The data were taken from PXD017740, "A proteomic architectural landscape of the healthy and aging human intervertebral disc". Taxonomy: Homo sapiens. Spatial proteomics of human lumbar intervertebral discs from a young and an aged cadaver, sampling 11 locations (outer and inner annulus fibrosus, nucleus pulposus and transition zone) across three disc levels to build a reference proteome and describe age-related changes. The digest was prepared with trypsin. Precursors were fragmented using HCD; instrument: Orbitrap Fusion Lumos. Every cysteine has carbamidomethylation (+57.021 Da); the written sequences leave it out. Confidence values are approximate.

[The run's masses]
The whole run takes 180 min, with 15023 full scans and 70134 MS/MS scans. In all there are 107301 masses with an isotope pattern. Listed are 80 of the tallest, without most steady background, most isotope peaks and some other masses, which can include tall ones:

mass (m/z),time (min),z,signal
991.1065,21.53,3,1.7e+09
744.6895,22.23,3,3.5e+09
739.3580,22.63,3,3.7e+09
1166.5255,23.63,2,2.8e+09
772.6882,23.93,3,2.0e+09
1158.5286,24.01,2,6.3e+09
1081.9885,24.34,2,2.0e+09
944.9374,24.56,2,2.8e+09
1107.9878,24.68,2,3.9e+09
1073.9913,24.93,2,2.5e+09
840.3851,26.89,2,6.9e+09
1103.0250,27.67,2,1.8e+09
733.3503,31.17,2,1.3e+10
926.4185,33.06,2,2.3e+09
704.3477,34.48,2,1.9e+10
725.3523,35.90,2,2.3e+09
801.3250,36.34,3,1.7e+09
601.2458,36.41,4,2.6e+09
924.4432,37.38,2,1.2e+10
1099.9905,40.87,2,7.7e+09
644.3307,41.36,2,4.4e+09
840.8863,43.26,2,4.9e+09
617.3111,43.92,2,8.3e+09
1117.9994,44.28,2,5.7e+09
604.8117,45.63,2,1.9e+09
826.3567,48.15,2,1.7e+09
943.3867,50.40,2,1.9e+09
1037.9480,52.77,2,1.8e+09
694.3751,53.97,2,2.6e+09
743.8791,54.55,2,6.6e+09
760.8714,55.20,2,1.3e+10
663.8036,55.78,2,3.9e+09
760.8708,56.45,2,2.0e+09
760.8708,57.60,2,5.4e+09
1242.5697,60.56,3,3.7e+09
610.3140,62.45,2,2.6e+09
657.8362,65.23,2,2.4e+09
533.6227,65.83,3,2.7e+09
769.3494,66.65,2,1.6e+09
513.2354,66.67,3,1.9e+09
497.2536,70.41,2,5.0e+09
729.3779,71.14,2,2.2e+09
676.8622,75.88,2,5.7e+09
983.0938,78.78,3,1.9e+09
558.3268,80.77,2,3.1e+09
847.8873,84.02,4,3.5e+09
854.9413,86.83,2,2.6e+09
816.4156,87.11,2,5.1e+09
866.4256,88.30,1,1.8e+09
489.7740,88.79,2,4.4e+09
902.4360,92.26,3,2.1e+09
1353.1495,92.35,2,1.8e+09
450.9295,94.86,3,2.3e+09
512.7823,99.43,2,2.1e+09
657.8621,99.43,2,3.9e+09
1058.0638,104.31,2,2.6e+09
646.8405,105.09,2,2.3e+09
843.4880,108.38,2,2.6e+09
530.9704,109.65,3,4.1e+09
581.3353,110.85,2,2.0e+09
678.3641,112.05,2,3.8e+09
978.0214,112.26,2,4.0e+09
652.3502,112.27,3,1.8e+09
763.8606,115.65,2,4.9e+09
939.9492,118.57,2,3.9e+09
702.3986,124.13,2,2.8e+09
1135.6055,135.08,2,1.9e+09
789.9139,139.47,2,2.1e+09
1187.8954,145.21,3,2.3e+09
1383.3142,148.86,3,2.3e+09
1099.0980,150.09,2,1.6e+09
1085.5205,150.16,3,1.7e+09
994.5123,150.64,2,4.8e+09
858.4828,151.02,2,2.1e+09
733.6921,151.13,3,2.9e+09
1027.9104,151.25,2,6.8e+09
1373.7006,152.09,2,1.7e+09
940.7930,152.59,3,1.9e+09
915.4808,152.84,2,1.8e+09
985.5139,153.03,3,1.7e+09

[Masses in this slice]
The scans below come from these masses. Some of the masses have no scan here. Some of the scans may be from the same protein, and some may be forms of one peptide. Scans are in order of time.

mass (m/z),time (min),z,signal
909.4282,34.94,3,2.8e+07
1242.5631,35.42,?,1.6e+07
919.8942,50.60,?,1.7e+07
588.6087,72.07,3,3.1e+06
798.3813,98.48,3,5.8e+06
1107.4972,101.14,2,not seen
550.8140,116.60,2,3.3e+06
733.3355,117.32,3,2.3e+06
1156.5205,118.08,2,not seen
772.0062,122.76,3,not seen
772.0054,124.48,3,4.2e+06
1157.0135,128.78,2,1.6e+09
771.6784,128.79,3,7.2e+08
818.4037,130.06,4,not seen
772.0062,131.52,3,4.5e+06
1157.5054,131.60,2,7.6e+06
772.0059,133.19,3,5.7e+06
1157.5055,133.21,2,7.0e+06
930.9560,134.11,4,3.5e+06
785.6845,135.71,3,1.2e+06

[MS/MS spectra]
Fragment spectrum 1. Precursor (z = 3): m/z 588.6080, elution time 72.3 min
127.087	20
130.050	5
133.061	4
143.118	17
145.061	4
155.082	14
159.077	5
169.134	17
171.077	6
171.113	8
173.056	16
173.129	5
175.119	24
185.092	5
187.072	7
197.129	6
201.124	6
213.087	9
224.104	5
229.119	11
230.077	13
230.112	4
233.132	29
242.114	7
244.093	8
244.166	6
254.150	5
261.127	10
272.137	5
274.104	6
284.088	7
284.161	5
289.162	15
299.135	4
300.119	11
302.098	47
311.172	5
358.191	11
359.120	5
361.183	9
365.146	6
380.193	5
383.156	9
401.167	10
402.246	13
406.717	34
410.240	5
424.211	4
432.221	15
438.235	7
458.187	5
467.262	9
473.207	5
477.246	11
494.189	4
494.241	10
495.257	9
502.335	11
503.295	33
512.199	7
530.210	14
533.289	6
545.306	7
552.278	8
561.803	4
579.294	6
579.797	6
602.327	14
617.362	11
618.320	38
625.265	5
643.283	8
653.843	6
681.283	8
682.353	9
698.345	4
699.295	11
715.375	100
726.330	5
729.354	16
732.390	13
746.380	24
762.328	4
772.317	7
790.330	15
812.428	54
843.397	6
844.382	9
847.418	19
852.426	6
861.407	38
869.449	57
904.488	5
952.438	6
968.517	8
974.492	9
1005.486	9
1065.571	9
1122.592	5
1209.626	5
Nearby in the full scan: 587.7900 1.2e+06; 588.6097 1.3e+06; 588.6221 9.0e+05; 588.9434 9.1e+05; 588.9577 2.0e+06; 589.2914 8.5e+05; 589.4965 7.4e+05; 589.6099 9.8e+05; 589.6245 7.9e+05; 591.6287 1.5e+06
Marked peaks: [(175.119, "y_1"), (289.162, "y_2"), (402.246, "y_3"), (503.295, "y_4"), (618.320, "y_5"), (746.380, "y_6"), (861.407, "y_7"), (974.492, "y_8"), (261.127, "b_2"), (473.207, "b_4"), (790.330, "b_7"), (272.137, "y_2-NH3"), (729.354, "y_6-NH3"), (843.397, "y_7-H2O"), (844.382, "y_7-NH3"), (197.129, "b_2-CH4SO"), (643.283, "b_6-H2O"), (726.330, "b_7-CH4SO"), (772.317, "b_7-H2O"), (233.132, "a_2"), (300.119, "internal-PDS"), (359.120, "internal-DQD"), (401.167, "internal-PDST"), (530.210, "internal-PDSTE")]
Peptide candidates: {"M(ox)LPDSTEIDQDTINR": 0.95}
Protein: Collagen alpha-2(VI) chain (COL6A2, P12110)

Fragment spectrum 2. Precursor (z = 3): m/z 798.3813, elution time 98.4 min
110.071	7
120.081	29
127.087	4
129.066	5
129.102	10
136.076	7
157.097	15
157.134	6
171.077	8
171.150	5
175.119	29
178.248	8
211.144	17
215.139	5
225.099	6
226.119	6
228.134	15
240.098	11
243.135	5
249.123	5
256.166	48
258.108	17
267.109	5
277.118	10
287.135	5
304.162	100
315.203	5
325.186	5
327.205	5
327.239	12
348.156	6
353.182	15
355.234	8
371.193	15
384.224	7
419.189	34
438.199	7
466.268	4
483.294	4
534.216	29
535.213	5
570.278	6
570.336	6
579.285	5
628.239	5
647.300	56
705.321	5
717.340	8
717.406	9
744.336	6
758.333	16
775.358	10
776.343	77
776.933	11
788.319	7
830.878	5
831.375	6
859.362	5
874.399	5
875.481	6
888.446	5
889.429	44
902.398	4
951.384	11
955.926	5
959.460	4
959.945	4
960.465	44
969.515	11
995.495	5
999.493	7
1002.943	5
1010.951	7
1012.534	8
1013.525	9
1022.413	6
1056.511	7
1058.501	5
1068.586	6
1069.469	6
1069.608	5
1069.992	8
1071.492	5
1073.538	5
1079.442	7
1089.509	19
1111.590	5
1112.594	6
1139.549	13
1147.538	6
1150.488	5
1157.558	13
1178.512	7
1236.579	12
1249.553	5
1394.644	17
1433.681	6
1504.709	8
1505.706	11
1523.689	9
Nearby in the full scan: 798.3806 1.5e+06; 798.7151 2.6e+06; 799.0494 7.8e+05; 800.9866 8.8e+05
Marked peaks: [(175.119, "y_1"), (304.162, "y_2"), (419.189, "y_3"), (534.216, "y_4"), (647.300, "y_5"), (776.343, "y_6"), (889.429, "y_7"), (960.465, "y_8"), (1089.509, "y_9"), (1236.579, "y_10"), (1394.644, "y_12"), (1523.689, "y_13"), (830.878, "y_14²⁺"), (874.399, "y_15²⁺"), (955.926, "y_16²⁺"), (1147.538, "y_20²⁺"), (157.097, "b_2"), (256.166, "b_3"), (355.234, "b_4"), (483.294, "b_5"), (999.493, "b_9"), (1056.511, "b_10"), (1157.558, "b_11"), (579.285, "b_11²⁺"), (1433.681, "b_13"), (717.340, "b_13²⁺"), (1504.709, "b_14"), (287.135, "y_2-NH3"), (758.333, "y_6-H2O"), (1071.492, "y_9-H2O"), (1010.951, "y_17-H2O²⁺"), (466.268, "b_5-NH3"), (1139.549, "b_11-H2O"), (570.278, "b_11-H2O²⁺"), (129.102, "a_2"), (327.239, "a_4"), (215.139, "internal-IQ(deam)-CO"), (225.099, "internal-SH"), (228.134, "internal-VQ"), (243.135, "internal-IQ(deam)"), (249.123, "internal-TF"), (267.109, "internal-HE"), (277.118, "internal-FE"), (327.205, "internal-VVQ"), (348.156, "internal-FEA"), (384.224, "internal-GVVQ"), (110.071, "imm H"), (120.081, "imm F"), (136.076, "imm Y"), (831.375, "y_14²⁺ iso1"), (1505.706, "b_14 iso1")]
Peptide candidates: {"VGVVQYSHEGTFEAIQ(deam)LDDER": 0.98}
Protein: Collagen alpha-2(VI) chain (COL6A2, P12110)

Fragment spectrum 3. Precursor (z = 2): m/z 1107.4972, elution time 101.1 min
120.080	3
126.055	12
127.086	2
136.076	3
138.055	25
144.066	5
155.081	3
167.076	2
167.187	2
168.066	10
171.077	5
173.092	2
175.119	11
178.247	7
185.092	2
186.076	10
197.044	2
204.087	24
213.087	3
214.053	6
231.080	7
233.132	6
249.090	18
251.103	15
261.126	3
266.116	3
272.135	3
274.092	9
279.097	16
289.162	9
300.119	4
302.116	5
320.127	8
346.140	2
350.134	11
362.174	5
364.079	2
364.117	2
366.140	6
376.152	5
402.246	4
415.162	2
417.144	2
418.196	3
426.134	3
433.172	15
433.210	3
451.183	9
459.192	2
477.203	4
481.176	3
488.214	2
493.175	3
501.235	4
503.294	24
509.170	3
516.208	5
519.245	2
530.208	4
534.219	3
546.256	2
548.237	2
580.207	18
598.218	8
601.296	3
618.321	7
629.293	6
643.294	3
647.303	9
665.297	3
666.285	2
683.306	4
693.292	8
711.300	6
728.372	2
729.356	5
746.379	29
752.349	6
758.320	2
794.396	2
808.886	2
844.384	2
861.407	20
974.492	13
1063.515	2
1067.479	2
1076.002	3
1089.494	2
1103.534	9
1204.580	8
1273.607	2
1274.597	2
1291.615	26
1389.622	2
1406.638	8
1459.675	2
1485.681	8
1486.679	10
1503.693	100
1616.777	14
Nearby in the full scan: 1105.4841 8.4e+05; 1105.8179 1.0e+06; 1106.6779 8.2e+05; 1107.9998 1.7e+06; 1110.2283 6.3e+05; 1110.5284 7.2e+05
Relative to scan 1, this peptide measures about 450.18 Da heavier. Recurring here: that scan's y_1, y_2, y_3, y_4, y_5, y_6, y_7 and y_8. Shifted by that mass: that scan's b_2 to 711.300 (b_6 here).
Marked peaks: [(175.119, "y_1"), (289.162, "y_2"), (402.246, "y_3"), (503.294, "y_4"), (618.321, "y_5"), (746.379, "y_6"), (861.407, "y_7"), (974.492, "y_8"), (1103.534, "y_9"), (1204.580, "y_10"), (1291.615, "y_11"), (1406.638, "y_12"), (1503.693, "y_13"), (752.349, "y_13²⁺"), (1616.777, "y_14"), (808.886, "y_14²⁺"), (279.097, "b_2"), (350.134, "b_3"), (451.183, "b_4"), (598.218, "b_5"), (711.300, "b_6"), (272.135, "y_2-NH3"), (601.296, "y_5-NH3"), (728.372, "y_6-H2O"), (729.356, "y_6-NH3"), (844.384, "y_7-NH3"), (1273.607, "y_11-H2O"), (1274.597, "y_11-NH3"), (1389.622, "y_12-NH3"), (1485.681, "y_13-H2O"), (1486.679, "y_13-NH3"), (433.172, "b_4-H2O"), (534.219, "b_5-CH4SO"), (580.207, "b_5-H2O"), (647.303, "b_6-CH4SO"), (693.292, "b_6-H2O"), (251.103, "a_2"), (683.306, "a_6"), (155.081, "internal-AT-H2O"), (173.092, "internal-AT"), (185.092, "internal-PD-CO"), (213.087, "internal-PD"), (231.080, "internal-TM(ox)-H2O"), (233.132, "internal-M(ox)L-CO"), (249.090, "internal-TM(ox)"), (261.126, "internal-M(ox)L"), (300.119, "internal-PDS"), (302.116, "internal-ATM(ox)-H2O"), (320.127, "internal-ATM(ox)"), (362.174, "internal-TM(ox)L"), (433.210, "internal-ATM(ox)L"), (530.208, "internal-PDSTE"), (643.294, "internal-PDSTEI"), (136.076, "imm Y")]
Peptide candidates: {"DYATM(ox)LPDSTEIDQDTINR": 0.99}
Protein: Collagen alpha-2(VI) chain (COL6A2, P12110)

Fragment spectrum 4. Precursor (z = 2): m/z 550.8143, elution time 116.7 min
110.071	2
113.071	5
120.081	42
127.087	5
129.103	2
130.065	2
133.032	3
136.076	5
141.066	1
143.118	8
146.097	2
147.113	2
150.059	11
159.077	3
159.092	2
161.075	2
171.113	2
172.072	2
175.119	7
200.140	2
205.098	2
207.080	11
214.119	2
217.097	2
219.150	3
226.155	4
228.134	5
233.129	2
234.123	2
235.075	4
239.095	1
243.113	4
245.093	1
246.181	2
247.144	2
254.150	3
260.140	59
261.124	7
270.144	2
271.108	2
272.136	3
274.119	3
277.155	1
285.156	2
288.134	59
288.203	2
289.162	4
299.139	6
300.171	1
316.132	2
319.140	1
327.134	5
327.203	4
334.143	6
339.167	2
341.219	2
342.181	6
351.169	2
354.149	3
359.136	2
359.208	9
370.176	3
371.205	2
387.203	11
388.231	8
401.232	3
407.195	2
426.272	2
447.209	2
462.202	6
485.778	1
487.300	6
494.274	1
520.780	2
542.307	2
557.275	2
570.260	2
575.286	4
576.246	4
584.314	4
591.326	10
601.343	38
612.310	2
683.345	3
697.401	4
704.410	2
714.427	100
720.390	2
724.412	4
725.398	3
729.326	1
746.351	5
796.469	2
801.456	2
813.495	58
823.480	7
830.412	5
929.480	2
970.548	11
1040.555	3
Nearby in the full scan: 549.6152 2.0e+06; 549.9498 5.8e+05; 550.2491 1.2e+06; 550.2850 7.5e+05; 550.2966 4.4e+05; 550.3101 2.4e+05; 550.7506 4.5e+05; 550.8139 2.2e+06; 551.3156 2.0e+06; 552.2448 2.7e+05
Marked peaks: [(175.119, "y_1"), (289.162, "y_2"), (388.231, "y_3"), (487.300, "y_4"), (601.343, "y_5"), (714.427, "y_6"), (813.495, "y_7"), (141.066, "b_1"), (288.134, "b_2"), (387.203, "b_3"), (272.136, "y_2-NH3"), (371.205, "y_3-NH3"), (584.314, "y_5-NH3"), (697.401, "y_6-NH3"), (796.469, "y_7-NH3"), (271.108, "b_2-NH3"), (370.176, "b_3-NH3"), (113.071, "a_1"), (260.140, "a_2"), (359.208, "a_3"), (542.307, "p-NH3²⁺"), (200.140, "internal-IN-CO"), (214.119, "internal-NV"), (219.150, "internal-FV-CO"), (228.134, "internal-IN"), (247.144, "internal-FV"), (327.203, "internal-VIN"), (426.272, "internal-VINV"), (120.081, "imm F")]
Peptide candidates: {"(+26)-NFVINVVNR": 0.85}
Protein: Collagen alpha-2(VI) chain (COL6A2, P12110)

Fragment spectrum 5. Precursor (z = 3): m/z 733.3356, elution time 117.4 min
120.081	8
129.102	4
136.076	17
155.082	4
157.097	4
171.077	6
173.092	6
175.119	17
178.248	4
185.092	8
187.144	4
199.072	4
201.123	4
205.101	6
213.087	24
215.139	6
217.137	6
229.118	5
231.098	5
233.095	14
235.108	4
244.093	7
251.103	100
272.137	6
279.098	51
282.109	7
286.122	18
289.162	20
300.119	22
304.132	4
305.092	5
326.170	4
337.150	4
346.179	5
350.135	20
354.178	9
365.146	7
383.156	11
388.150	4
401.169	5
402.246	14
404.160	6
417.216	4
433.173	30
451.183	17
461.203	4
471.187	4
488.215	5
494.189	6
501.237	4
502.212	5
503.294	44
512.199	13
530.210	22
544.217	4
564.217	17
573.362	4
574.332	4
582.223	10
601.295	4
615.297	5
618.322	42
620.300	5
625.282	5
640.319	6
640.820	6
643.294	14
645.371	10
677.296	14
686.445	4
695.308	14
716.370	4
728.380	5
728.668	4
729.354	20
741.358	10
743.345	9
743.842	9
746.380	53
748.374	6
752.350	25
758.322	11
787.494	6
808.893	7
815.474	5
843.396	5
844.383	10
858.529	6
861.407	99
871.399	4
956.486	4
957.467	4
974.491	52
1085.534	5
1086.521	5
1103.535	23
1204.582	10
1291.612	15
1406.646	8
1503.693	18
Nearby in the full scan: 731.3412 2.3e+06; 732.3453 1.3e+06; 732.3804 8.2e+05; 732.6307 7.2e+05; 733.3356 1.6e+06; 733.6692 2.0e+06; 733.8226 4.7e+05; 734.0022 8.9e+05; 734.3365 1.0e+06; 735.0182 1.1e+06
Relative to scan 3, this peptide measures about 15.99 Da lighter. The peaks in common include that scan's y_8, y_9, y_10, y_11, y_12, y_13, y_13²⁺ and y_14²⁺. Moved by the same mass: scan 3's b_5 to 582.223, b_6 to 695.308.
Marked peaks: [(175.119, "y_1"), (289.162, "y_2"), (402.246, "y_3"), (503.294, "y_4"), (618.322, "y_5"), (746.380, "y_6"), (861.407, "y_7"), (974.491, "y_8"), (1103.535, "y_9"), (1204.582, "y_10"), (1291.612, "y_11"), (1406.646, "y_12"), (1503.693, "y_13"), (752.350, "y_13²⁺"), (808.893, "y_14²⁺"), (279.098, "b_2"), (350.135, "b_3"), (451.183, "b_4"), (582.223, "b_5"), (695.308, "b_6"), (272.137, "y_2-NH3"), (601.295, "y_5-NH3"), (729.354, "y_6-NH3"), (843.396, "y_7-H2O"), (844.383, "y_7-NH3"), (956.486, "y_8-H2O"), (957.467, "y_8-NH3"), (743.345, "y_13-H2O²⁺"), (743.842, "y_13-NH3²⁺"), (433.173, "b_4-H2O"), (564.217, "b_5-H2O"), (677.296, "b_6-H2O"), (251.103, "a_2"), (155.082, "internal-AT-H2O"), (173.092, "internal-AT"), (185.092, "internal-PD-CO"), (187.144, "internal-TI-CO"), (201.123, "internal-ID-CO"), (205.101, "internal-TM-CO"), (213.087, "internal-PD"), (215.139, "internal-TI"), (229.118, "internal-ID"), (231.098, "internal-TE"), (233.095, "internal-TM"), (235.108, "internal-YA"), (244.093, "internal-DQ"), (282.109, "internal-PDS-H2O"), (286.122, "internal-ATM-H2O"), (300.119, "internal-PDS"), (304.132, "internal-ATM"), (326.170, "internal-LPD"), (346.179, "internal-TML"), (401.169, "internal-PDST"), (417.216, "internal-ATML"), (530.210, "internal-PDSTE"), (643.294, "internal-PDSTEI"), (136.076, "imm Y")]
Peptide candidates: {"DYATMLPDSTEIDQDTINR": 0.99}
Protein: Collagen alpha-2(VI) chain (COL6A2, P12110)

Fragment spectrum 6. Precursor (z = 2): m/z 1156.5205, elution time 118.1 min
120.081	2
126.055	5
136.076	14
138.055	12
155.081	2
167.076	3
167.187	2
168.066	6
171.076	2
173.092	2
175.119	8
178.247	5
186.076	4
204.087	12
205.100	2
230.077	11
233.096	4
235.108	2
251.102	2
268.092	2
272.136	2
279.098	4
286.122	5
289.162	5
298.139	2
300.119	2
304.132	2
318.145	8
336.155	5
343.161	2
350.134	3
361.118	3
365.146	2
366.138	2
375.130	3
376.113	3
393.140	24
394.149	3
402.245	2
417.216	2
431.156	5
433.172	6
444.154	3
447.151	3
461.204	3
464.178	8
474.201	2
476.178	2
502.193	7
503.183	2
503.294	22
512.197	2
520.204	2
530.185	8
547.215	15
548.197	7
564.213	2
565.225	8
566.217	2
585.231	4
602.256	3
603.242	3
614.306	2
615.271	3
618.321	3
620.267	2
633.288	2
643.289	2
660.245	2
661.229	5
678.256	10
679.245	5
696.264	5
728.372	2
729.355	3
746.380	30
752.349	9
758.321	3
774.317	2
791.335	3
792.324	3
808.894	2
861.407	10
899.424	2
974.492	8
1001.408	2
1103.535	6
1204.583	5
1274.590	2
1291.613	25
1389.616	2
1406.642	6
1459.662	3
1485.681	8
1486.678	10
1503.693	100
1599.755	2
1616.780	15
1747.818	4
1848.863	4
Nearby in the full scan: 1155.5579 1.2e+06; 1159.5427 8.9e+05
Compared with scan 5, the neutral mass is about 114.04 Da heavier. The peaks in common include scan 5's y_8, y_9, y_10, y_11, y_12, y_13, y_13²⁺ and y_14²⁺. Shifted by that mass: that scan's b_2 to 393.140 (b_3 here), b_3 to 464.178 (b_4 here), b_4 to 565.225 (b_5 here), b_5 to 696.264 (b_6 here).
Marked peaks: [(175.119, "y_1"), (289.162, "y_2"), (402.245, "y_3"), (503.294, "y_4"), (618.321, "y_5"), (746.380, "y_6"), (861.407, "y_7"), (974.492, "y_8"), (1103.535, "y_9"), (1204.583, "y_10"), (1291.613, "y_11"), (1406.642, "y_12"), (1503.693, "y_13"), (752.349, "y_13²⁺"), (1616.780, "y_14"), (808.894, "y_14²⁺"), (1747.818, "y_15"), (1848.863, "y_16"), (230.077, "b_2"), (393.140, "b_3"), (464.178, "b_4"), (565.225, "b_5"), (696.264, "b_6"), (272.136, "y_2-NH3"), (728.372, "y_6-H2O"), (729.355, "y_6-NH3"), (1274.590, "y_11-NH3"), (1389.616, "y_12-NH3"), (1485.681, "y_13-H2O"), (1486.678, "y_13-NH3"), (1599.755, "y_14-NH3"), (375.130, "b_3-H2O"), (376.113, "b_3-NH3"), (447.151, "b_4-NH3"), (547.215, "b_5-H2O"), (548.197, "b_5-NH3"), (678.256, "b_6-H2O"), (679.245, "b_6-NH3"), (791.335, "b_7-H2O"), (792.324, "b_7-NH3"), (365.146, "a_3"), (155.081, "internal-AT-H2O"), (173.092, "internal-AT"), (205.100, "internal-TM-CO"), (233.096, "internal-TM"), (235.108, "internal-YA"), (251.102, "internal-DY-CO"), (279.098, "internal-DY"), (286.122, "internal-ATM-H2O"), (300.119, "internal-PDS"), (304.132, "internal-ATM"), (318.145, "internal-YAT-H2O"), (336.155, "internal-YAT"), (350.134, "internal-DYA"), (417.216, "internal-ATML"), (136.076, "imm Y")]
Peptide candidates: {"NDYATMLPDSTEIDQDTINR": 0.99}
Protein: Collagen alpha-2(VI) chain (COL6A2, P12110)

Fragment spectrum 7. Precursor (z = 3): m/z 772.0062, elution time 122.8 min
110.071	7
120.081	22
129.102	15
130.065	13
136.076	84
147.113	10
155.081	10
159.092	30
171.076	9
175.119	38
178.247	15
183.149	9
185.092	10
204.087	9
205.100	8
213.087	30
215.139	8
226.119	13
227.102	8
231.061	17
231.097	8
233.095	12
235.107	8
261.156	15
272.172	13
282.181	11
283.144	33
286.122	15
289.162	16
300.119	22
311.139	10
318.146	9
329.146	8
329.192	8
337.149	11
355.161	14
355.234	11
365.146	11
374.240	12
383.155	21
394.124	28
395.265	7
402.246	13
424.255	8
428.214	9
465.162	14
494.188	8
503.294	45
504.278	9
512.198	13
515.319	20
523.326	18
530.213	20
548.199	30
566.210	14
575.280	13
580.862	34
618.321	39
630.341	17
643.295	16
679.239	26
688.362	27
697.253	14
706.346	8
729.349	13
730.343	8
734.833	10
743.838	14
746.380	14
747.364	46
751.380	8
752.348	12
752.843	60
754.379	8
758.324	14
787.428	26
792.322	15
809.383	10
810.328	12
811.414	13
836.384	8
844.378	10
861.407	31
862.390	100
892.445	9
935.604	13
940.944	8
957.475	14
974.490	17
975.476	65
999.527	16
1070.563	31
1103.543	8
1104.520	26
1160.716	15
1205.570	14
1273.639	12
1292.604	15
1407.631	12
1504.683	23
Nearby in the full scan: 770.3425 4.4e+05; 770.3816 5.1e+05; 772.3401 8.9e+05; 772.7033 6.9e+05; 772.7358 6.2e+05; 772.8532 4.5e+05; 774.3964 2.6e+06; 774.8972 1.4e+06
Compared with scan 6, this peptide measures about 1.97 Da heavier. Recurring here: scan 6's y_1, y_2, y_3, y_4 and y_5.
Marked peaks: [(175.119, "y_1"), (289.162, "y_2"), (402.246, "y_3"), (503.294, "y_4"), (618.321, "y_5"), (747.364, "y_6"), (862.390, "y_7"), (975.476, "y_8"), (1104.520, "y_9"), (1205.570, "y_10"), (1292.604, "y_11"), (1407.631, "y_12"), (1504.683, "y_13"), (752.843, "y_13²⁺"), (809.383, "y_14²⁺"), (231.061, "b_2"), (394.124, "b_3"), (465.162, "b_4"), (566.210, "b_5"), (697.253, "b_6"), (810.328, "b_7"), (729.349, "y_6-H2O"), (730.343, "y_6-NH3"), (844.378, "y_7-H2O"), (743.838, "y_13-H2O²⁺"), (548.199, "b_5-H2O"), (679.239, "b_6-H2O"), (792.322, "b_7-H2O"), (185.092, "internal-PD-CO"), (205.100, "internal-TM-CO"), (213.087, "internal-PD"), (215.139, "internal-TI"), (231.097, "internal-TE"), (233.095, "internal-TM"), (235.107, "internal-YA"), (300.119, "internal-PDS"), (530.213, "internal-PDSTE"), (643.295, "internal-PDSTEI"), (136.076, "imm Y")]
Peptide candidates: {"N(deam)DYATMLPDSTEIDQ(deam)DTINR": 0.98}
Protein: Collagen alpha-2(VI) chain (COL6A2, P12110)

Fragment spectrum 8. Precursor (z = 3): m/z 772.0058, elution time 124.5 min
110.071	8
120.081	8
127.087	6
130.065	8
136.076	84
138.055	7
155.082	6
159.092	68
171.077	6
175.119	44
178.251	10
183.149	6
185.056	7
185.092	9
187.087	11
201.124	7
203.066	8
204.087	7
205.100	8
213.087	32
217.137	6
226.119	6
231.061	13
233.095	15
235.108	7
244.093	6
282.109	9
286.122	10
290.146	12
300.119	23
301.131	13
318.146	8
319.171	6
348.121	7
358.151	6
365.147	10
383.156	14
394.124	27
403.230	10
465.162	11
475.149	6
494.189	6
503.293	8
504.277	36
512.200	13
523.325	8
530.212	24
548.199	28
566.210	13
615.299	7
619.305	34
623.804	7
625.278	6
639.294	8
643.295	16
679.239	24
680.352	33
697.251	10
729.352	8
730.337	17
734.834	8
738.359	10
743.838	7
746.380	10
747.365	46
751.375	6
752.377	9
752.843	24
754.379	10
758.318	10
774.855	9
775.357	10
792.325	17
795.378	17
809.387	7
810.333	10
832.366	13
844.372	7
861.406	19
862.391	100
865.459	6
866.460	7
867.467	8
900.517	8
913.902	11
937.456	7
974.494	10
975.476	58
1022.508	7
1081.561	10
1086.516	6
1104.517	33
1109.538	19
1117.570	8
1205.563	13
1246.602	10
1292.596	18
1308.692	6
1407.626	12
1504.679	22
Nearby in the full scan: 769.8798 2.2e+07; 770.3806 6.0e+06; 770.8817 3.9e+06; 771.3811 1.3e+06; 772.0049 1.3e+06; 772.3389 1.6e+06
The same precursor as scan 7, but 2 min later. A modification may sit on another residue here, which would move the fragments between the two sites. The peaks in common include scan 7's y_8, y_9, y_10, y_11, y_12, y_13, y_13²⁺ and y_14²⁺.
Marked peaks: [(175.119, "y_1"), (290.146, "y_2"), (403.230, "y_3"), (504.277, "y_4"), (619.305, "y_5"), (747.365, "y_6"), (862.391, "y_7"), (975.476, "y_8"), (1104.517, "y_9"), (1205.563, "y_10"), (1292.596, "y_11"), (1407.626, "y_12"), (1504.679, "y_13"), (752.843, "y_13²⁺"), (809.387, "y_14²⁺"), (231.061, "b_2"), (394.124, "b_3"), (465.162, "b_4"), (566.210, "b_5"), (697.251, "b_6"), (810.333, "b_7"), (729.352, "y_6-H2O"), (730.337, "y_6-NH3"), (1086.516, "y_9-H2O"), (743.838, "y_13-H2O²⁺"), (548.199, "b_5-H2O"), (679.239, "b_6-H2O"), (792.325, "b_7-H2O"), (203.066, "a_2"), (185.092, "internal-PD-CO"), (205.100, "internal-TM-CO"), (213.087, "internal-PD"), (233.095, "internal-TM"), (235.108, "internal-YA"), (244.093, "internal-DQ"), (282.109, "internal-PDS-H2O"), (300.119, "internal-PDS"), (530.212, "internal-PDSTE"), (643.295, "internal-PDSTEI"), (136.076, "imm Y")]
Peptide candidates: {"N(deam)DYATMLPDSTEIDQDTIN(deam)R": 0.98}
Protein: Collagen alpha-2(VI) chain (COL6A2, P12110)

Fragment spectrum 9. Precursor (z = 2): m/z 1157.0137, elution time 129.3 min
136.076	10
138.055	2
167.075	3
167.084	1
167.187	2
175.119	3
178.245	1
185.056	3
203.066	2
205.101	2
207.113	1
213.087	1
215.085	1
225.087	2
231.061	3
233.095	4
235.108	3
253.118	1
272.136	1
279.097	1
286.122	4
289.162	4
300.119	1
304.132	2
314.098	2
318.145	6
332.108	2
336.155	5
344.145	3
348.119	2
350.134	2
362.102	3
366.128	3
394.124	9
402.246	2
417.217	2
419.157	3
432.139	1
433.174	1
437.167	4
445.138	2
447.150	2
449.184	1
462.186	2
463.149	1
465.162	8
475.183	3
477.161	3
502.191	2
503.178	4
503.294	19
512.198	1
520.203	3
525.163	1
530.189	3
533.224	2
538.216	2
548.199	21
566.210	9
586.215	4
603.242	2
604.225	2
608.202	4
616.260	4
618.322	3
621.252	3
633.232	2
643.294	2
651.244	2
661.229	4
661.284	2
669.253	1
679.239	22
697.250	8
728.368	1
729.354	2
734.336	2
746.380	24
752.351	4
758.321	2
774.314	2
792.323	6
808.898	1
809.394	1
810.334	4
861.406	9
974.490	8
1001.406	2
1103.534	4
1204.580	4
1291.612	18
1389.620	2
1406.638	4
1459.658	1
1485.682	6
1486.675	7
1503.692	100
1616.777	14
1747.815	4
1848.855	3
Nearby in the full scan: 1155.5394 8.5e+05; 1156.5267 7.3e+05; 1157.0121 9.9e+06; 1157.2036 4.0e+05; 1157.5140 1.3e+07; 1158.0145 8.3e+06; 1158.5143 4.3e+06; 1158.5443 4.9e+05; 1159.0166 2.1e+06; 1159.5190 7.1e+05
Relative to scan 8, the neutral mass is about 0.98 Da lighter. The peaks in common include scan 8's b_2, b_3, b_4, b_5, b_6, b_7 and y_1. Moved by the same mass: that scan's y_2 to 289.162, y_3 to 402.246, y_4 to 503.294, y_5 to 618.322, y_6 to 746.380.
Marked peaks: [(175.119, "y_1"), (289.162, "y_2"), (402.246, "y_3"), (503.294, "y_4"), (618.322, "y_5"), (746.380, "y_6"), (861.406, "y_7"), (974.490, "y_8"), (1103.534, "y_9"), (1204.580, "y_10"), (1291.612, "y_11"), (1406.638, "y_12"), (1503.692, "y_13"), (752.351, "y_13²⁺"), (1616.777, "y_14"), (808.898, "y_14²⁺"), (1747.815, "y_15"), (1848.855, "y_16"), (231.061, "b_2"), (394.124, "b_3"), (465.162, "b_4"), (566.210, "b_5"), (697.250, "b_6"), (810.334, "b_7"), (272.136, "y_2-NH3"), (728.368, "y_6-H2O"), (729.354, "y_6-NH3"), (1389.620, "y_12-NH3"), (1485.682, "y_13-H2O"), (1486.675, "y_13-NH3"), (447.150, "b_4-H2O"), (548.199, "b_5-H2O"), (679.239, "b_6-H2O"), (792.323, "b_7-H2O"), (203.066, "a_2"), (366.128, "a_3"), (437.167, "a_4"), (538.216, "a_5"), (669.253, "a_6"), (205.101, "internal-TM-CO"), (207.113, "internal-YA-CO"), (213.087, "internal-PD"), (215.085, "internal-TM-H2O"), (233.095, "internal-TM"), (235.108, "internal-YA"), (279.097, "internal-DY"), (286.122, "internal-ATM-H2O"), (300.119, "internal-PDS"), (304.132, "internal-ATM"), (318.145, "internal-YAT-H2O"), (336.155, "internal-YAT"), (350.134, "internal-DYA"), (417.217, "internal-ATML"), (643.294, "internal-PDSTEI"), (136.076, "imm Y"), (809.394, "y_14²⁺ iso1")]
Peptide candidates: {"N(deam)DYATMLPDSTEIDQDTINR": 0.99}
Protein: Collagen alpha-2(VI) chain (COL6A2, P12110)

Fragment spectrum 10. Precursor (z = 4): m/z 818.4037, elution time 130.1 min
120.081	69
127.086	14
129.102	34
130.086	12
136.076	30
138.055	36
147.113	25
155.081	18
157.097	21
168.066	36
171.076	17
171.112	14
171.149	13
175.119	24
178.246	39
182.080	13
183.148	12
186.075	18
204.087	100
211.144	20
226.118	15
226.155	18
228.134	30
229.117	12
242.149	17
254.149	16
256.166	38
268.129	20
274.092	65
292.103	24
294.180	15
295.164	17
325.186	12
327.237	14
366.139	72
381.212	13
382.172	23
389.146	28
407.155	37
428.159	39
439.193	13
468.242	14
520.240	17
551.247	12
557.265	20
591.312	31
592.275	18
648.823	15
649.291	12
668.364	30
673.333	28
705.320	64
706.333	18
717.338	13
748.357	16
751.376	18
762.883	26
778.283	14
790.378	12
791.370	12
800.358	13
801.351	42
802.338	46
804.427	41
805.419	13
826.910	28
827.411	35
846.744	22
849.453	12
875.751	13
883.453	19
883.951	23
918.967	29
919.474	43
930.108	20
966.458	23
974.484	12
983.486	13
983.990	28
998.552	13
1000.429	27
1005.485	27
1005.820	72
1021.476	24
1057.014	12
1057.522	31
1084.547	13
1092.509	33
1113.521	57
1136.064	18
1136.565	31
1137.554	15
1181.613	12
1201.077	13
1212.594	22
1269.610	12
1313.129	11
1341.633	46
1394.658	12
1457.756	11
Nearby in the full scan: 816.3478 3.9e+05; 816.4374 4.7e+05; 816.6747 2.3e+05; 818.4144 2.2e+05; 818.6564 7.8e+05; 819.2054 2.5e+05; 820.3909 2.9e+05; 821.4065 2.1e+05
Against scan 2, the neutral mass is about 877.46 Da heavier. The peaks in common include that scan's b_2, b_3 and b_13²⁺. Moved by the same mass, divided by the ion's charge: scan 2's y_2 to 1181.613 (y_10 here), y_14²⁺ to 1269.610 (y_22²⁺ here), y_15²⁺ to 1313.129 (y_23²⁺ here), y_16²⁺ to 1394.658 (y_24²⁺ here).
Marked peaks: [(147.113, "y_1"), (294.180, "y_2"), (381.212, "y_3"), (468.242, "y_4"), (668.364, "y_6"), (1181.613, "y_10"), (591.312, "y_10²⁺"), (648.823, "y_11²⁺"), (706.333, "y_12²⁺"), (762.883, "y_13²⁺"), (827.411, "y_14²⁺"), (883.951, "y_15²⁺"), (919.474, "y_16²⁺"), (983.990, "y_17²⁺"), (1057.522, "y_18²⁺"), (1136.565, "y_20²⁺"), (1201.077, "y_21²⁺"), (1269.610, "y_22²⁺"), (846.744, "y_22³⁺"), (1313.129, "y_23²⁺"), (875.751, "y_23³⁺"), (1394.658, "y_24²⁺"), (930.108, "y_24³⁺"), (1005.820, "y_26³⁺"), (157.097, "b_2"), (256.166, "b_3"), (717.338, "b_13²⁺"), (130.086, "y_1-NH3"), (520.240, "b_10-NH3²⁺"), (129.102, "a_2"), (120.081, "imm F"), (136.076, "imm Y")]
Peptide candidates: {"VGVVQYSHEGTFEAIQ(deam)LDDERIDSLSSFK": 0.85, "VGVVQYSHEGTFEAIQLDDERIDSLSSFK as its M+1 isotope": 0.10}
A deamidated peptide is hard to tell from a heavier isotope of the unmodified one.
Protein: Collagen alpha-2(VI) chain (COL6A2, P12110)

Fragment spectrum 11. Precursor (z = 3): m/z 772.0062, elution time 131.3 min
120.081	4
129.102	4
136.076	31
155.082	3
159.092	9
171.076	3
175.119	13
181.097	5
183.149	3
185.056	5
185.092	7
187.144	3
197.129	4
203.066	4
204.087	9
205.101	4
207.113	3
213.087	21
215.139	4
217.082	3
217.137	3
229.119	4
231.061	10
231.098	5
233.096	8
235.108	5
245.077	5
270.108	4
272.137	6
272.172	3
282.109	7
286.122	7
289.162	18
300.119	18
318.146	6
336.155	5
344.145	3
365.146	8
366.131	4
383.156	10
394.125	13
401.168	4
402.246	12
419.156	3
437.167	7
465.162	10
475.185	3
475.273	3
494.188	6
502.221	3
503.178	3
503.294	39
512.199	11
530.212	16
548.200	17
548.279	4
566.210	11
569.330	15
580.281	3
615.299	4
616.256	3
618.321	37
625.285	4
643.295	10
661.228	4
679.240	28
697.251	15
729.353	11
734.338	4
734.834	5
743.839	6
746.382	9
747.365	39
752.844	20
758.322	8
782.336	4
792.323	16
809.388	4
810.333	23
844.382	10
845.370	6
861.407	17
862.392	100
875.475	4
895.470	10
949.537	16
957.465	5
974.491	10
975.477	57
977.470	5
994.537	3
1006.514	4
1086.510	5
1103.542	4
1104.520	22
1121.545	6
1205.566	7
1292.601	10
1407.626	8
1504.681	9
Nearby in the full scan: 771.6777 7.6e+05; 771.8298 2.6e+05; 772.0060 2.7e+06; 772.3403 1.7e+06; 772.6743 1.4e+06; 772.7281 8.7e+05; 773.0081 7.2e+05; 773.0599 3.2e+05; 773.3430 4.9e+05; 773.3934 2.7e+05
The same precursor as scan 7, but 9 min later. Shared peaks include scan 7's y_8, y_9, y_10, y_11, y_12, y_13, y_13²⁺ and y_14²⁺.
Marked peaks: [(175.119, "y_1"), (289.162, "y_2"), (402.246, "y_3"), (503.294, "y_4"), (618.321, "y_5"), (747.365, "y_6"), (862.392, "y_7"), (975.477, "y_8"), (1104.520, "y_9"), (1205.566, "y_10"), (1292.601, "y_11"), (1407.626, "y_12"), (1504.681, "y_13"), (752.844, "y_13²⁺"), (809.388, "y_14²⁺"), (231.061, "b_2"), (394.125, "b_3"), (465.162, "b_4"), (566.210, "b_5"), (697.251, "b_6"), (810.333, "b_7"), (272.137, "y_2-NH3"), (729.353, "y_6-H2O"), (844.382, "y_7-H2O"), (845.370, "y_7-NH3"), (957.465, "y_8-H2O"), (1086.510, "y_9-H2O"), (743.839, "y_13-H2O²⁺"), (548.200, "b_5-H2O"), (679.240, "b_6-H2O"), (792.323, "b_7-H2O"), (203.066, "a_2"), (366.131, "a_3"), (437.167, "a_4"), (782.336, "a_7"), (185.092, "internal-PD-CO"), (187.144, "internal-TI-CO"), (197.129, "internal-TI-H2O"), (205.101, "internal-TM-CO"), (207.113, "internal-YA-CO"), (213.087, "internal-PD"), (215.139, "internal-TI"), (217.082, "internal-DT"), (229.119, "internal-ID"), (231.098, "internal-TE"), (233.096, "internal-TM"), (235.108, "internal-YA"), (245.077, "internal-DQ(deam)"), (282.109, "internal-PDS-H2O"), (300.119, "internal-PDS"), (318.146, "internal-YAT-H2O"), (336.155, "internal-YAT"), (401.168, "internal-PDST"), (530.212, "internal-PDSTE"), (643.295, "internal-PDSTEI"), (136.076, "imm Y")]
Peptide candidates: {"N(deam)DYATMLPDSTEIDQ(deam)DTINR": 0.99}
Protein: Collagen alpha-2(VI) chain (COL6A2, P12110)

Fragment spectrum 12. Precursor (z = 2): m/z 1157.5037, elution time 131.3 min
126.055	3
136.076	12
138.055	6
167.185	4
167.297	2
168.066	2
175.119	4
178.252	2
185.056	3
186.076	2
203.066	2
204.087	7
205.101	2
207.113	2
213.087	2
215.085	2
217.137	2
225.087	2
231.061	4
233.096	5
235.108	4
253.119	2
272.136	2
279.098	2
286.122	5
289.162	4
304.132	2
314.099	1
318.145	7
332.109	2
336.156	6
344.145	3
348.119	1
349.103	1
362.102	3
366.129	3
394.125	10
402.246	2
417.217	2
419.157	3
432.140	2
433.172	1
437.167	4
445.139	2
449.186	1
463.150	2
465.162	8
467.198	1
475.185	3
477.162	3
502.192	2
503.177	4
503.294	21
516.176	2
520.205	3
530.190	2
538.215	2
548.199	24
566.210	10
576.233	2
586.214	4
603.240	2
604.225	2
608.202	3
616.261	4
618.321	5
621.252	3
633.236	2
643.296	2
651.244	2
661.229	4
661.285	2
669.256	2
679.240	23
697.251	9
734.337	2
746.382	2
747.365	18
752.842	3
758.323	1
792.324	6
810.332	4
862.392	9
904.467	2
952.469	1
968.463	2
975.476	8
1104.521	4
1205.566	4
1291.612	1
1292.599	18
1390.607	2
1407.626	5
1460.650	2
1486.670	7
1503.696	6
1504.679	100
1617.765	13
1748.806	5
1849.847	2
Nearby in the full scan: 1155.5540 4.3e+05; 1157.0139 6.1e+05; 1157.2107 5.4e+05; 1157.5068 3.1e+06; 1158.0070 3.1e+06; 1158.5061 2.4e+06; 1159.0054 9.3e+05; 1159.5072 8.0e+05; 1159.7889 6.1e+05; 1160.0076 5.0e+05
The same neutral mass as scan 8, in a different charge state, but 7 min later. A modification may sit on another residue here, which would move the fragments between the two sites. Recurring here: scan 8's y_7, y_8, y_9, y_10, y_11, y_12, y_13 and y_13²⁺.
Marked peaks: [(175.119, "y_1"), (289.162, "y_2"), (402.246, "y_3"), (503.294, "y_4"), (618.321, "y_5"), (747.365, "y_6"), (862.392, "y_7"), (975.476, "y_8"), (1104.521, "y_9"), (1205.566, "y_10"), (1292.599, "y_11"), (1407.626, "y_12"), (1504.679, "y_13"), (752.842, "y_13²⁺"), (1617.765, "y_14"), (1748.806, "y_15"), (1849.847, "y_16"), (231.061, "b_2"), (394.125, "b_3"), (465.162, "b_4"), (566.210, "b_5"), (697.251, "b_6"), (810.332, "b_7"), (272.136, "y_2-NH3"), (1390.607, "y_12-NH3"), (1486.670, "y_13-H2O"), (548.199, "b_5-H2O"), (679.240, "b_6-H2O"), (792.324, "b_7-H2O"), (203.066, "a_2"), (366.129, "a_3"), (437.167, "a_4"), (538.215, "a_5"), (669.256, "a_6"), (205.101, "internal-TM-CO"), (207.113, "internal-YA-CO"), (213.087, "internal-PD"), (215.085, "internal-TM-H2O"), (233.096, "internal-TM"), (235.108, "internal-YA"), (279.098, "internal-DY"), (286.122, "internal-ATM-H2O"), (304.132, "internal-ATM"), (318.145, "internal-YAT-H2O"), (336.156, "internal-YAT"), (417.217, "internal-ATML"), (467.198, "internal-YATM"), (643.296, "internal-PDSTEI"), (136.076, "imm Y")]
Peptide candidates: {"N(deam)DYATMLPDSTEIDQ(deam)DTINR": 0.99}
Protein: Collagen alpha-2(VI) chain (COL6A2, P12110)

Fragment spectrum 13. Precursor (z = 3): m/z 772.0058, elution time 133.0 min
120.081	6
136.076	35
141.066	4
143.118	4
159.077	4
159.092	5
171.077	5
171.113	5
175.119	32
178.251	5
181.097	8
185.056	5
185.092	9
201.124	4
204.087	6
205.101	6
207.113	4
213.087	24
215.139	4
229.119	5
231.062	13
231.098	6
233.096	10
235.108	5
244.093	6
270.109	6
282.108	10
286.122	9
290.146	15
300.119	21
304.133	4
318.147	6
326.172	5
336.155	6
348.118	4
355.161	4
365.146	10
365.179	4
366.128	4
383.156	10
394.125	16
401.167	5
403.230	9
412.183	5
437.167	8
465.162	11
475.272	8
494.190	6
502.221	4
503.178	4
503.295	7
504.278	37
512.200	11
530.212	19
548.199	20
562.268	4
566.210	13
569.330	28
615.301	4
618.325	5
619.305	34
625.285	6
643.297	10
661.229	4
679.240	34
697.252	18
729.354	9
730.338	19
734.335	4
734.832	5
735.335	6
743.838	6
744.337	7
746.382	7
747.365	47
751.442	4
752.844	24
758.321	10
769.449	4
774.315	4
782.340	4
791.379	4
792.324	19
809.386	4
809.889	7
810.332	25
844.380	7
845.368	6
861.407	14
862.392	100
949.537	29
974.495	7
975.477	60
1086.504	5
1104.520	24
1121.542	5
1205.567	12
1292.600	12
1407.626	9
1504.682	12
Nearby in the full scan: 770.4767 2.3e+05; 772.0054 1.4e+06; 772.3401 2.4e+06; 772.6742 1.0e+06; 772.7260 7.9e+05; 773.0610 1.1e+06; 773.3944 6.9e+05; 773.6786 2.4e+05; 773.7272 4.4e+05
The same precursor as scan 8, but 8 min later. Recurring here: scan 8's y_8, y_9, y_10, y_11, y_12, y_13, y_13²⁺ and y_14²⁺.
Marked peaks: [(175.119, "y_1"), (290.146, "y_2"), (403.230, "y_3"), (504.278, "y_4"), (619.305, "y_5"), (747.365, "y_6"), (862.392, "y_7"), (975.477, "y_8"), (1104.520, "y_9"), (1205.567, "y_10"), (1292.600, "y_11"), (1407.626, "y_12"), (1504.682, "y_13"), (752.844, "y_13²⁺"), (809.386, "y_14²⁺"), (231.062, "b_2"), (394.125, "b_3"), (465.162, "b_4"), (566.210, "b_5"), (697.252, "b_6"), (810.332, "b_7"), (729.354, "y_6-H2O"), (730.338, "y_6-NH3"), (365.179, "y_6-H2O²⁺"), (844.380, "y_7-H2O"), (845.368, "y_7-NH3"), (1086.504, "y_9-H2O"), (743.838, "y_13-H2O²⁺"), (744.337, "y_13-NH3²⁺"), (548.199, "b_5-H2O"), (679.240, "b_6-H2O"), (792.324, "b_7-H2O"), (366.128, "a_3"), (437.167, "a_4"), (782.340, "a_7"), (185.092, "internal-PD-CO"), (201.124, "internal-ID-CO"), (205.101, "internal-TM-CO"), (207.113, "internal-YA-CO"), (213.087, "internal-PD"), (215.139, "internal-TI"), (229.119, "internal-ID"), (231.098, "internal-TE"), (233.096, "internal-TM"), (235.108, "internal-YA"), (244.093, "internal-DQ"), (282.108, "internal-PDS-H2O"), (286.122, "internal-ATM-H2O"), (300.119, "internal-PDS"), (304.133, "internal-ATM"), (318.147, "internal-YAT-H2O"), (326.172, "internal-LPD"), (336.155, "internal-YAT"), (401.167, "internal-PDST"), (530.212, "internal-PDSTE"), (643.297, "internal-PDSTEI"), (136.076, "imm Y"), (809.889, "y_14²⁺ iso1")]
Peptide candidates: {"N(deam)DYATMLPDSTEIDQDTIN(deam)R": 0.99}
Protein: Collagen alpha-2(VI) chain (COL6A2, P12110)

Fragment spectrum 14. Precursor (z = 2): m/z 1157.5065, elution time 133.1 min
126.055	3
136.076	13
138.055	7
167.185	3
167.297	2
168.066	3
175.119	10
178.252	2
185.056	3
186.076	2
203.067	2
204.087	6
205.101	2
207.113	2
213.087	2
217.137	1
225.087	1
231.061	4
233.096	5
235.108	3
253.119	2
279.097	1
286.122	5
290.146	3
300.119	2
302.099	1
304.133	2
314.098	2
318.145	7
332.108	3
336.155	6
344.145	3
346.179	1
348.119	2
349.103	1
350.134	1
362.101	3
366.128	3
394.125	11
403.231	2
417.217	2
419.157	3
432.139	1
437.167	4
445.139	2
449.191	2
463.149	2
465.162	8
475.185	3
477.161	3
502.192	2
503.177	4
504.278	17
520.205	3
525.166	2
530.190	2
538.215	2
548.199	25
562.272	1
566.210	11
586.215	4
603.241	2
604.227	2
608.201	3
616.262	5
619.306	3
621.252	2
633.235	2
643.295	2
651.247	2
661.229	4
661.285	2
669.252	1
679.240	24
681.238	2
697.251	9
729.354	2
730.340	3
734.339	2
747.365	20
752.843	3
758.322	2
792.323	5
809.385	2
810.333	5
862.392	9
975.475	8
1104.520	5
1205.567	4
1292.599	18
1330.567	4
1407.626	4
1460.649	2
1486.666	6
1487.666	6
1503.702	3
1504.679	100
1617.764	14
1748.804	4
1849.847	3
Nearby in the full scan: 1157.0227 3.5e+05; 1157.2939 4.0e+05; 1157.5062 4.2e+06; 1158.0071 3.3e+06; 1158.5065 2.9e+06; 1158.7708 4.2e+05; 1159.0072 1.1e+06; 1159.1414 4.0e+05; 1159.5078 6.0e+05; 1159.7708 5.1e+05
Same neutral mass as scan 7, at another charge, but 10 min later. A modification may sit on another residue here, which would move the fragments between the two sites. Shared peaks include that scan's y_8, y_9, y_10, y_11, y_12, y_13, y_13²⁺ and y_14²⁺.
Marked peaks: [(175.119, "y_1"), (290.146, "y_2"), (403.231, "y_3"), (504.278, "y_4"), (619.306, "y_5"), (747.365, "y_6"), (862.392, "y_7"), (975.475, "y_8"), (1104.520, "y_9"), (1205.567, "y_10"), (1292.599, "y_11"), (1407.626, "y_12"), (1504.679, "y_13"), (752.843, "y_13²⁺"), (1617.764, "y_14"), (809.385, "y_14²⁺"), (1748.804, "y_15"), (1849.847, "y_16"), (231.061, "b_2"), (394.125, "b_3"), (465.162, "b_4"), (566.210, "b_5"), (697.251, "b_6"), (810.333, "b_7"), (729.354, "y_6-H2O"), (730.340, "y_6-NH3"), (1486.666, "y_13-H2O"), (548.199, "b_5-H2O"), (679.240, "b_6-H2O"), (792.323, "b_7-H2O"), (203.067, "a_2"), (366.128, "a_3"), (437.167, "a_4"), (538.215, "a_5"), (669.252, "a_6"), (205.101, "internal-TM-CO"), (207.113, "internal-YA-CO"), (213.087, "internal-PD"), (233.096, "internal-TM"), (235.108, "internal-YA"), (279.097, "internal-DY"), (286.122, "internal-ATM-H2O"), (300.119, "internal-PDS"), (304.133, "internal-ATM"), (318.145, "internal-YAT-H2O"), (336.155, "internal-YAT"), (346.179, "internal-TML"), (350.134, "internal-DYA"), (417.217, "internal-ATML"), (643.295, "internal-PDSTEI"), (136.076, "imm Y"), (1487.666, "y_13-H2O iso1")]
Peptide candidates: {"N(deam)DYATMLPDSTEIDQDTIN(deam)R": 0.99}
Protein: Collagen alpha-2(VI) chain (COL6A2, P12110)

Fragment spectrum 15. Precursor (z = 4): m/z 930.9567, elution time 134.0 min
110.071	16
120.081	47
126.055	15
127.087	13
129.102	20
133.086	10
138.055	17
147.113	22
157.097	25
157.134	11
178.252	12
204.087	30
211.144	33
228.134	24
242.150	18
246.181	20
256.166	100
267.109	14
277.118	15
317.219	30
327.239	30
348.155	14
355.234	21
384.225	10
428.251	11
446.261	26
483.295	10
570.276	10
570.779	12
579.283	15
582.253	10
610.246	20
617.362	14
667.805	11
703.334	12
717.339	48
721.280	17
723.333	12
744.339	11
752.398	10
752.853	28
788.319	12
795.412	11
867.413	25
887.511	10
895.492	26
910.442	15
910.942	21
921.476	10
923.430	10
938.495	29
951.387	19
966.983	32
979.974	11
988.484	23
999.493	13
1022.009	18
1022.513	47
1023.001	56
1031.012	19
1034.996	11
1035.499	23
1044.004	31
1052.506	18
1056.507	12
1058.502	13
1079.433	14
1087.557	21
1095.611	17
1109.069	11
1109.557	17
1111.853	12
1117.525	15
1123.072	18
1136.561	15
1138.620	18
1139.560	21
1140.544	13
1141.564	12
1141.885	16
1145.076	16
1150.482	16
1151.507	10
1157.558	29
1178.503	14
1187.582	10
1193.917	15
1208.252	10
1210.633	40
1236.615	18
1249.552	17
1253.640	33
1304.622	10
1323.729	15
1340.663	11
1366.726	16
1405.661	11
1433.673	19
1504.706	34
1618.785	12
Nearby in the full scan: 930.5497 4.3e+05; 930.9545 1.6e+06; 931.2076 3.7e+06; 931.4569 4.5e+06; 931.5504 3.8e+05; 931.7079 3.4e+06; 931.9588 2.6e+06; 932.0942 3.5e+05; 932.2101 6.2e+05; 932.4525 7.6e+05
Against scan 10, this peptide measures about 450.21 Da heavier. Shared peaks include that scan's b_2, b_3, b_13²⁺ and y_1. Shifted by that mass, divided by the ion's charge: scan 10's y_14²⁺ to 1052.506 (y_18²⁺ here), y_15²⁺ to 1109.069 (y_19²⁺ here).
Marked peaks: [(147.113, "y_1"), (246.181, "y_2"), (317.219, "y_3"), (446.261, "y_4"), (895.492, "y_8"), (1095.611, "y_10"), (752.398, "y_13²⁺"), (988.484, "y_17²⁺"), (1052.506, "y_18²⁺"), (1109.069, "y_19²⁺"), (157.097, "b_2"), (256.166, "b_3"), (355.234, "b_4"), (483.295, "b_5"), (999.493, "b_9"), (1056.507, "b_10"), (1157.558, "b_11"), (579.283, "b_11²⁺"), (1304.622, "b_12"), (1433.673, "b_13"), (717.339, "b_13²⁺"), (1504.706, "b_14"), (752.853, "b_14²⁺"), (1187.582, "b_21²⁺"), (428.251, "y_4-H2O"), (923.430, "y_16-NH3²⁺"), (979.974, "y_17-NH3²⁺"), (1044.004, "y_18-NH3²⁺"), (1139.560, "b_11-H2O"), (1140.544, "b_11-NH3"), (570.276, "b_11-H2O²⁺"), (744.339, "b_14-NH3²⁺"), (129.102, "a_2"), (327.239, "a_4"), (228.134, "internal-VQ"), (242.150, "internal-IQ"), (267.109, "internal-HE"), (277.118, "internal-FE"), (348.155, "internal-FEA"), (384.225, "internal-GVVQ"), (110.071, "imm H"), (120.081, "imm F"), (570.779, "b_11-H2O²⁺ iso1")]
Peptide candidates: {"VGVVQYSHEGTFEAIQLDDERIDSLSSFKEAVK, carrying an aluminium ion in place of three protons (+23.958 Da) at an undetermined site": 0.90}
Protein: Collagen alpha-2(VI) chain (COL6A2, P12110)

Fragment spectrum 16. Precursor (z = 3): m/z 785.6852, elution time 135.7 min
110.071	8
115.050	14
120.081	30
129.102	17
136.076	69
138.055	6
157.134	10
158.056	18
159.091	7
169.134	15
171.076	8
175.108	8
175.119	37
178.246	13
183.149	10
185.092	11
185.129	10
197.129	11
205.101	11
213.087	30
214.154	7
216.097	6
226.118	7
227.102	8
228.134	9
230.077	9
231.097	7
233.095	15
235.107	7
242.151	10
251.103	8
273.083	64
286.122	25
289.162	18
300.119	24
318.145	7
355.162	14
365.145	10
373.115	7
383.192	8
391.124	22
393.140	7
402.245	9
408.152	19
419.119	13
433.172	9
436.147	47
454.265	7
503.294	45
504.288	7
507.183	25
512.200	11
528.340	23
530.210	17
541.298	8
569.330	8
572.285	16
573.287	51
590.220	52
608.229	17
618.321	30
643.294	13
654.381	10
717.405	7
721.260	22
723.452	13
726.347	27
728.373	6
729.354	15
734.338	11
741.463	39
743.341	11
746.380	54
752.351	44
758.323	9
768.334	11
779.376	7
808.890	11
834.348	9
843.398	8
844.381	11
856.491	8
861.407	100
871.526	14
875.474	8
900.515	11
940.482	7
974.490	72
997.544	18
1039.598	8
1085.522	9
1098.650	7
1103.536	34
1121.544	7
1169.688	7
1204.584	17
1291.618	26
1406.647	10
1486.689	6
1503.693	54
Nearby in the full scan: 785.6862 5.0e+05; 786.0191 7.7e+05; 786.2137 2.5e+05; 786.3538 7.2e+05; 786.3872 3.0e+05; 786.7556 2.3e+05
Against scan 6, the neutral mass is about 43.01 Da heavier. Recurring here: that scan's y_8, y_9, y_10, y_11, y_12, y_13, y_13²⁺ and y_14²⁺. Moved by the same mass: scan 6's b_2 to 273.083, b_3 to 436.147, b_4 to 507.183, b_5 to 608.229.
Marked peaks: [(175.119, "y_1"), (289.162, "y_2"), (402.245, "y_3"), (503.294, "y_4"), (618.321, "y_5"), (746.380, "y_6"), (861.407, "y_7"), (974.490, "y_8"), (1103.536, "y_9"), (1204.584, "y_10"), (1291.618, "y_11"), (1406.647, "y_12"), (1503.693, "y_13"), (752.351, "y_13²⁺"), (808.890, "y_14²⁺"), (158.056, "b_1"), (273.083, "b_2"), (436.147, "b_3"), (507.183, "b_4"), (608.229, "b_5"), (728.373, "y_6-H2O"), (729.354, "y_6-NH3"), (843.398, "y_7-H2O"), (844.381, "y_7-NH3"), (1085.522, "y_9-H2O"), (743.341, "y_13-H2O²⁺"), (419.119, "b_3-NH3"), (590.220, "b_5-H2O"), (721.260, "b_6-H2O"), (834.348, "b_7-H2O"), (408.152, "a_3"), (185.092, "internal-PD-CO"), (205.101, "internal-TM-CO"), (213.087, "internal-PD"), (228.134, "internal-IN"), (231.097, "internal-TE"), (233.095, "internal-TM"), (235.107, "internal-YA"), (300.119, "internal-PDS"), (530.210, "internal-PDSTE"), (643.294, "internal-PDSTEI"), (136.076, "imm Y")]
Peptide candidates: {"(carb)-NDYATMLPDSTEIDQDTINR": 0.90}
Protein: Collagen alpha-2(VI) chain (COL6A2, P12110)

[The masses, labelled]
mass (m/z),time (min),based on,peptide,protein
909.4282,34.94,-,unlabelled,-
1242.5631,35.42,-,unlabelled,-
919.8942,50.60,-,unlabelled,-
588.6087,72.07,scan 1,M(ox)LPDSTEIDQDTINR,COL6A2
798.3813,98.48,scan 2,VGVVQYSHEGTFEAIQ(deam)LDDER,COL6A2
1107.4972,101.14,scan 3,DYATM(ox)LPDSTEIDQDTINR,COL6A2
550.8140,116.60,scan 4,(+26)-NFVINVVNR,COL6A2
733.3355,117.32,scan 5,DYATMLPDSTEIDQDTINR,COL6A2
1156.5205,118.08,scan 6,NDYATMLPDSTEIDQDTINR,COL6A2
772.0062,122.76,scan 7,N(deam)DYATMLPDSTEIDQ(deam)DTINR,COL6A2
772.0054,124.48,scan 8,N(deam)DYATMLPDSTEIDQDTIN(deam)R,COL6A2
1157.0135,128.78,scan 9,N(deam)DYATMLPDSTEIDQDTINR,COL6A2
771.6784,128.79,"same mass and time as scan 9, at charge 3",N(deam)DYATMLPDSTEIDQDTINR,COL6A2
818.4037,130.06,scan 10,VGVVQYSHEGTFEAIQ(deam)LDDERIDSLSSFK,COL6A2
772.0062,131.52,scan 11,N(deam)DYATMLPDSTEIDQ(deam)DTINR,COL6A2
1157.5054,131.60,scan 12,N(deam)DYATMLPDSTEIDQ(deam)DTINR,COL6A2
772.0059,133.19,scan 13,N(deam)DYATMLPDSTEIDQDTIN(deam)R,COL6A2
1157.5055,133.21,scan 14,N(deam)DYATMLPDSTEIDQDTIN(deam)R,COL6A2
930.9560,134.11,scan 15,VGVVQYSHEGTFEAIQLDDERIDSLSSFKEAVK with an aluminium ion in place of three protons (+23.958 Da) (unlocalised),COL6A2
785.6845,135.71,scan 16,(carb)-NDYATMLPDSTEIDQDTINR,COL6A2

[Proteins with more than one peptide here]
- Scans 1, 2, 3, 4, 5, 6, 7, 8, 9, 10, 11, 12, 13, 14, 15 and 16: 7 peptides of Collagen alpha-2(VI) chain (COL6A2, P12110). These scans cover residues 214-233, 636-644 and 660-692 of its 1019 residues.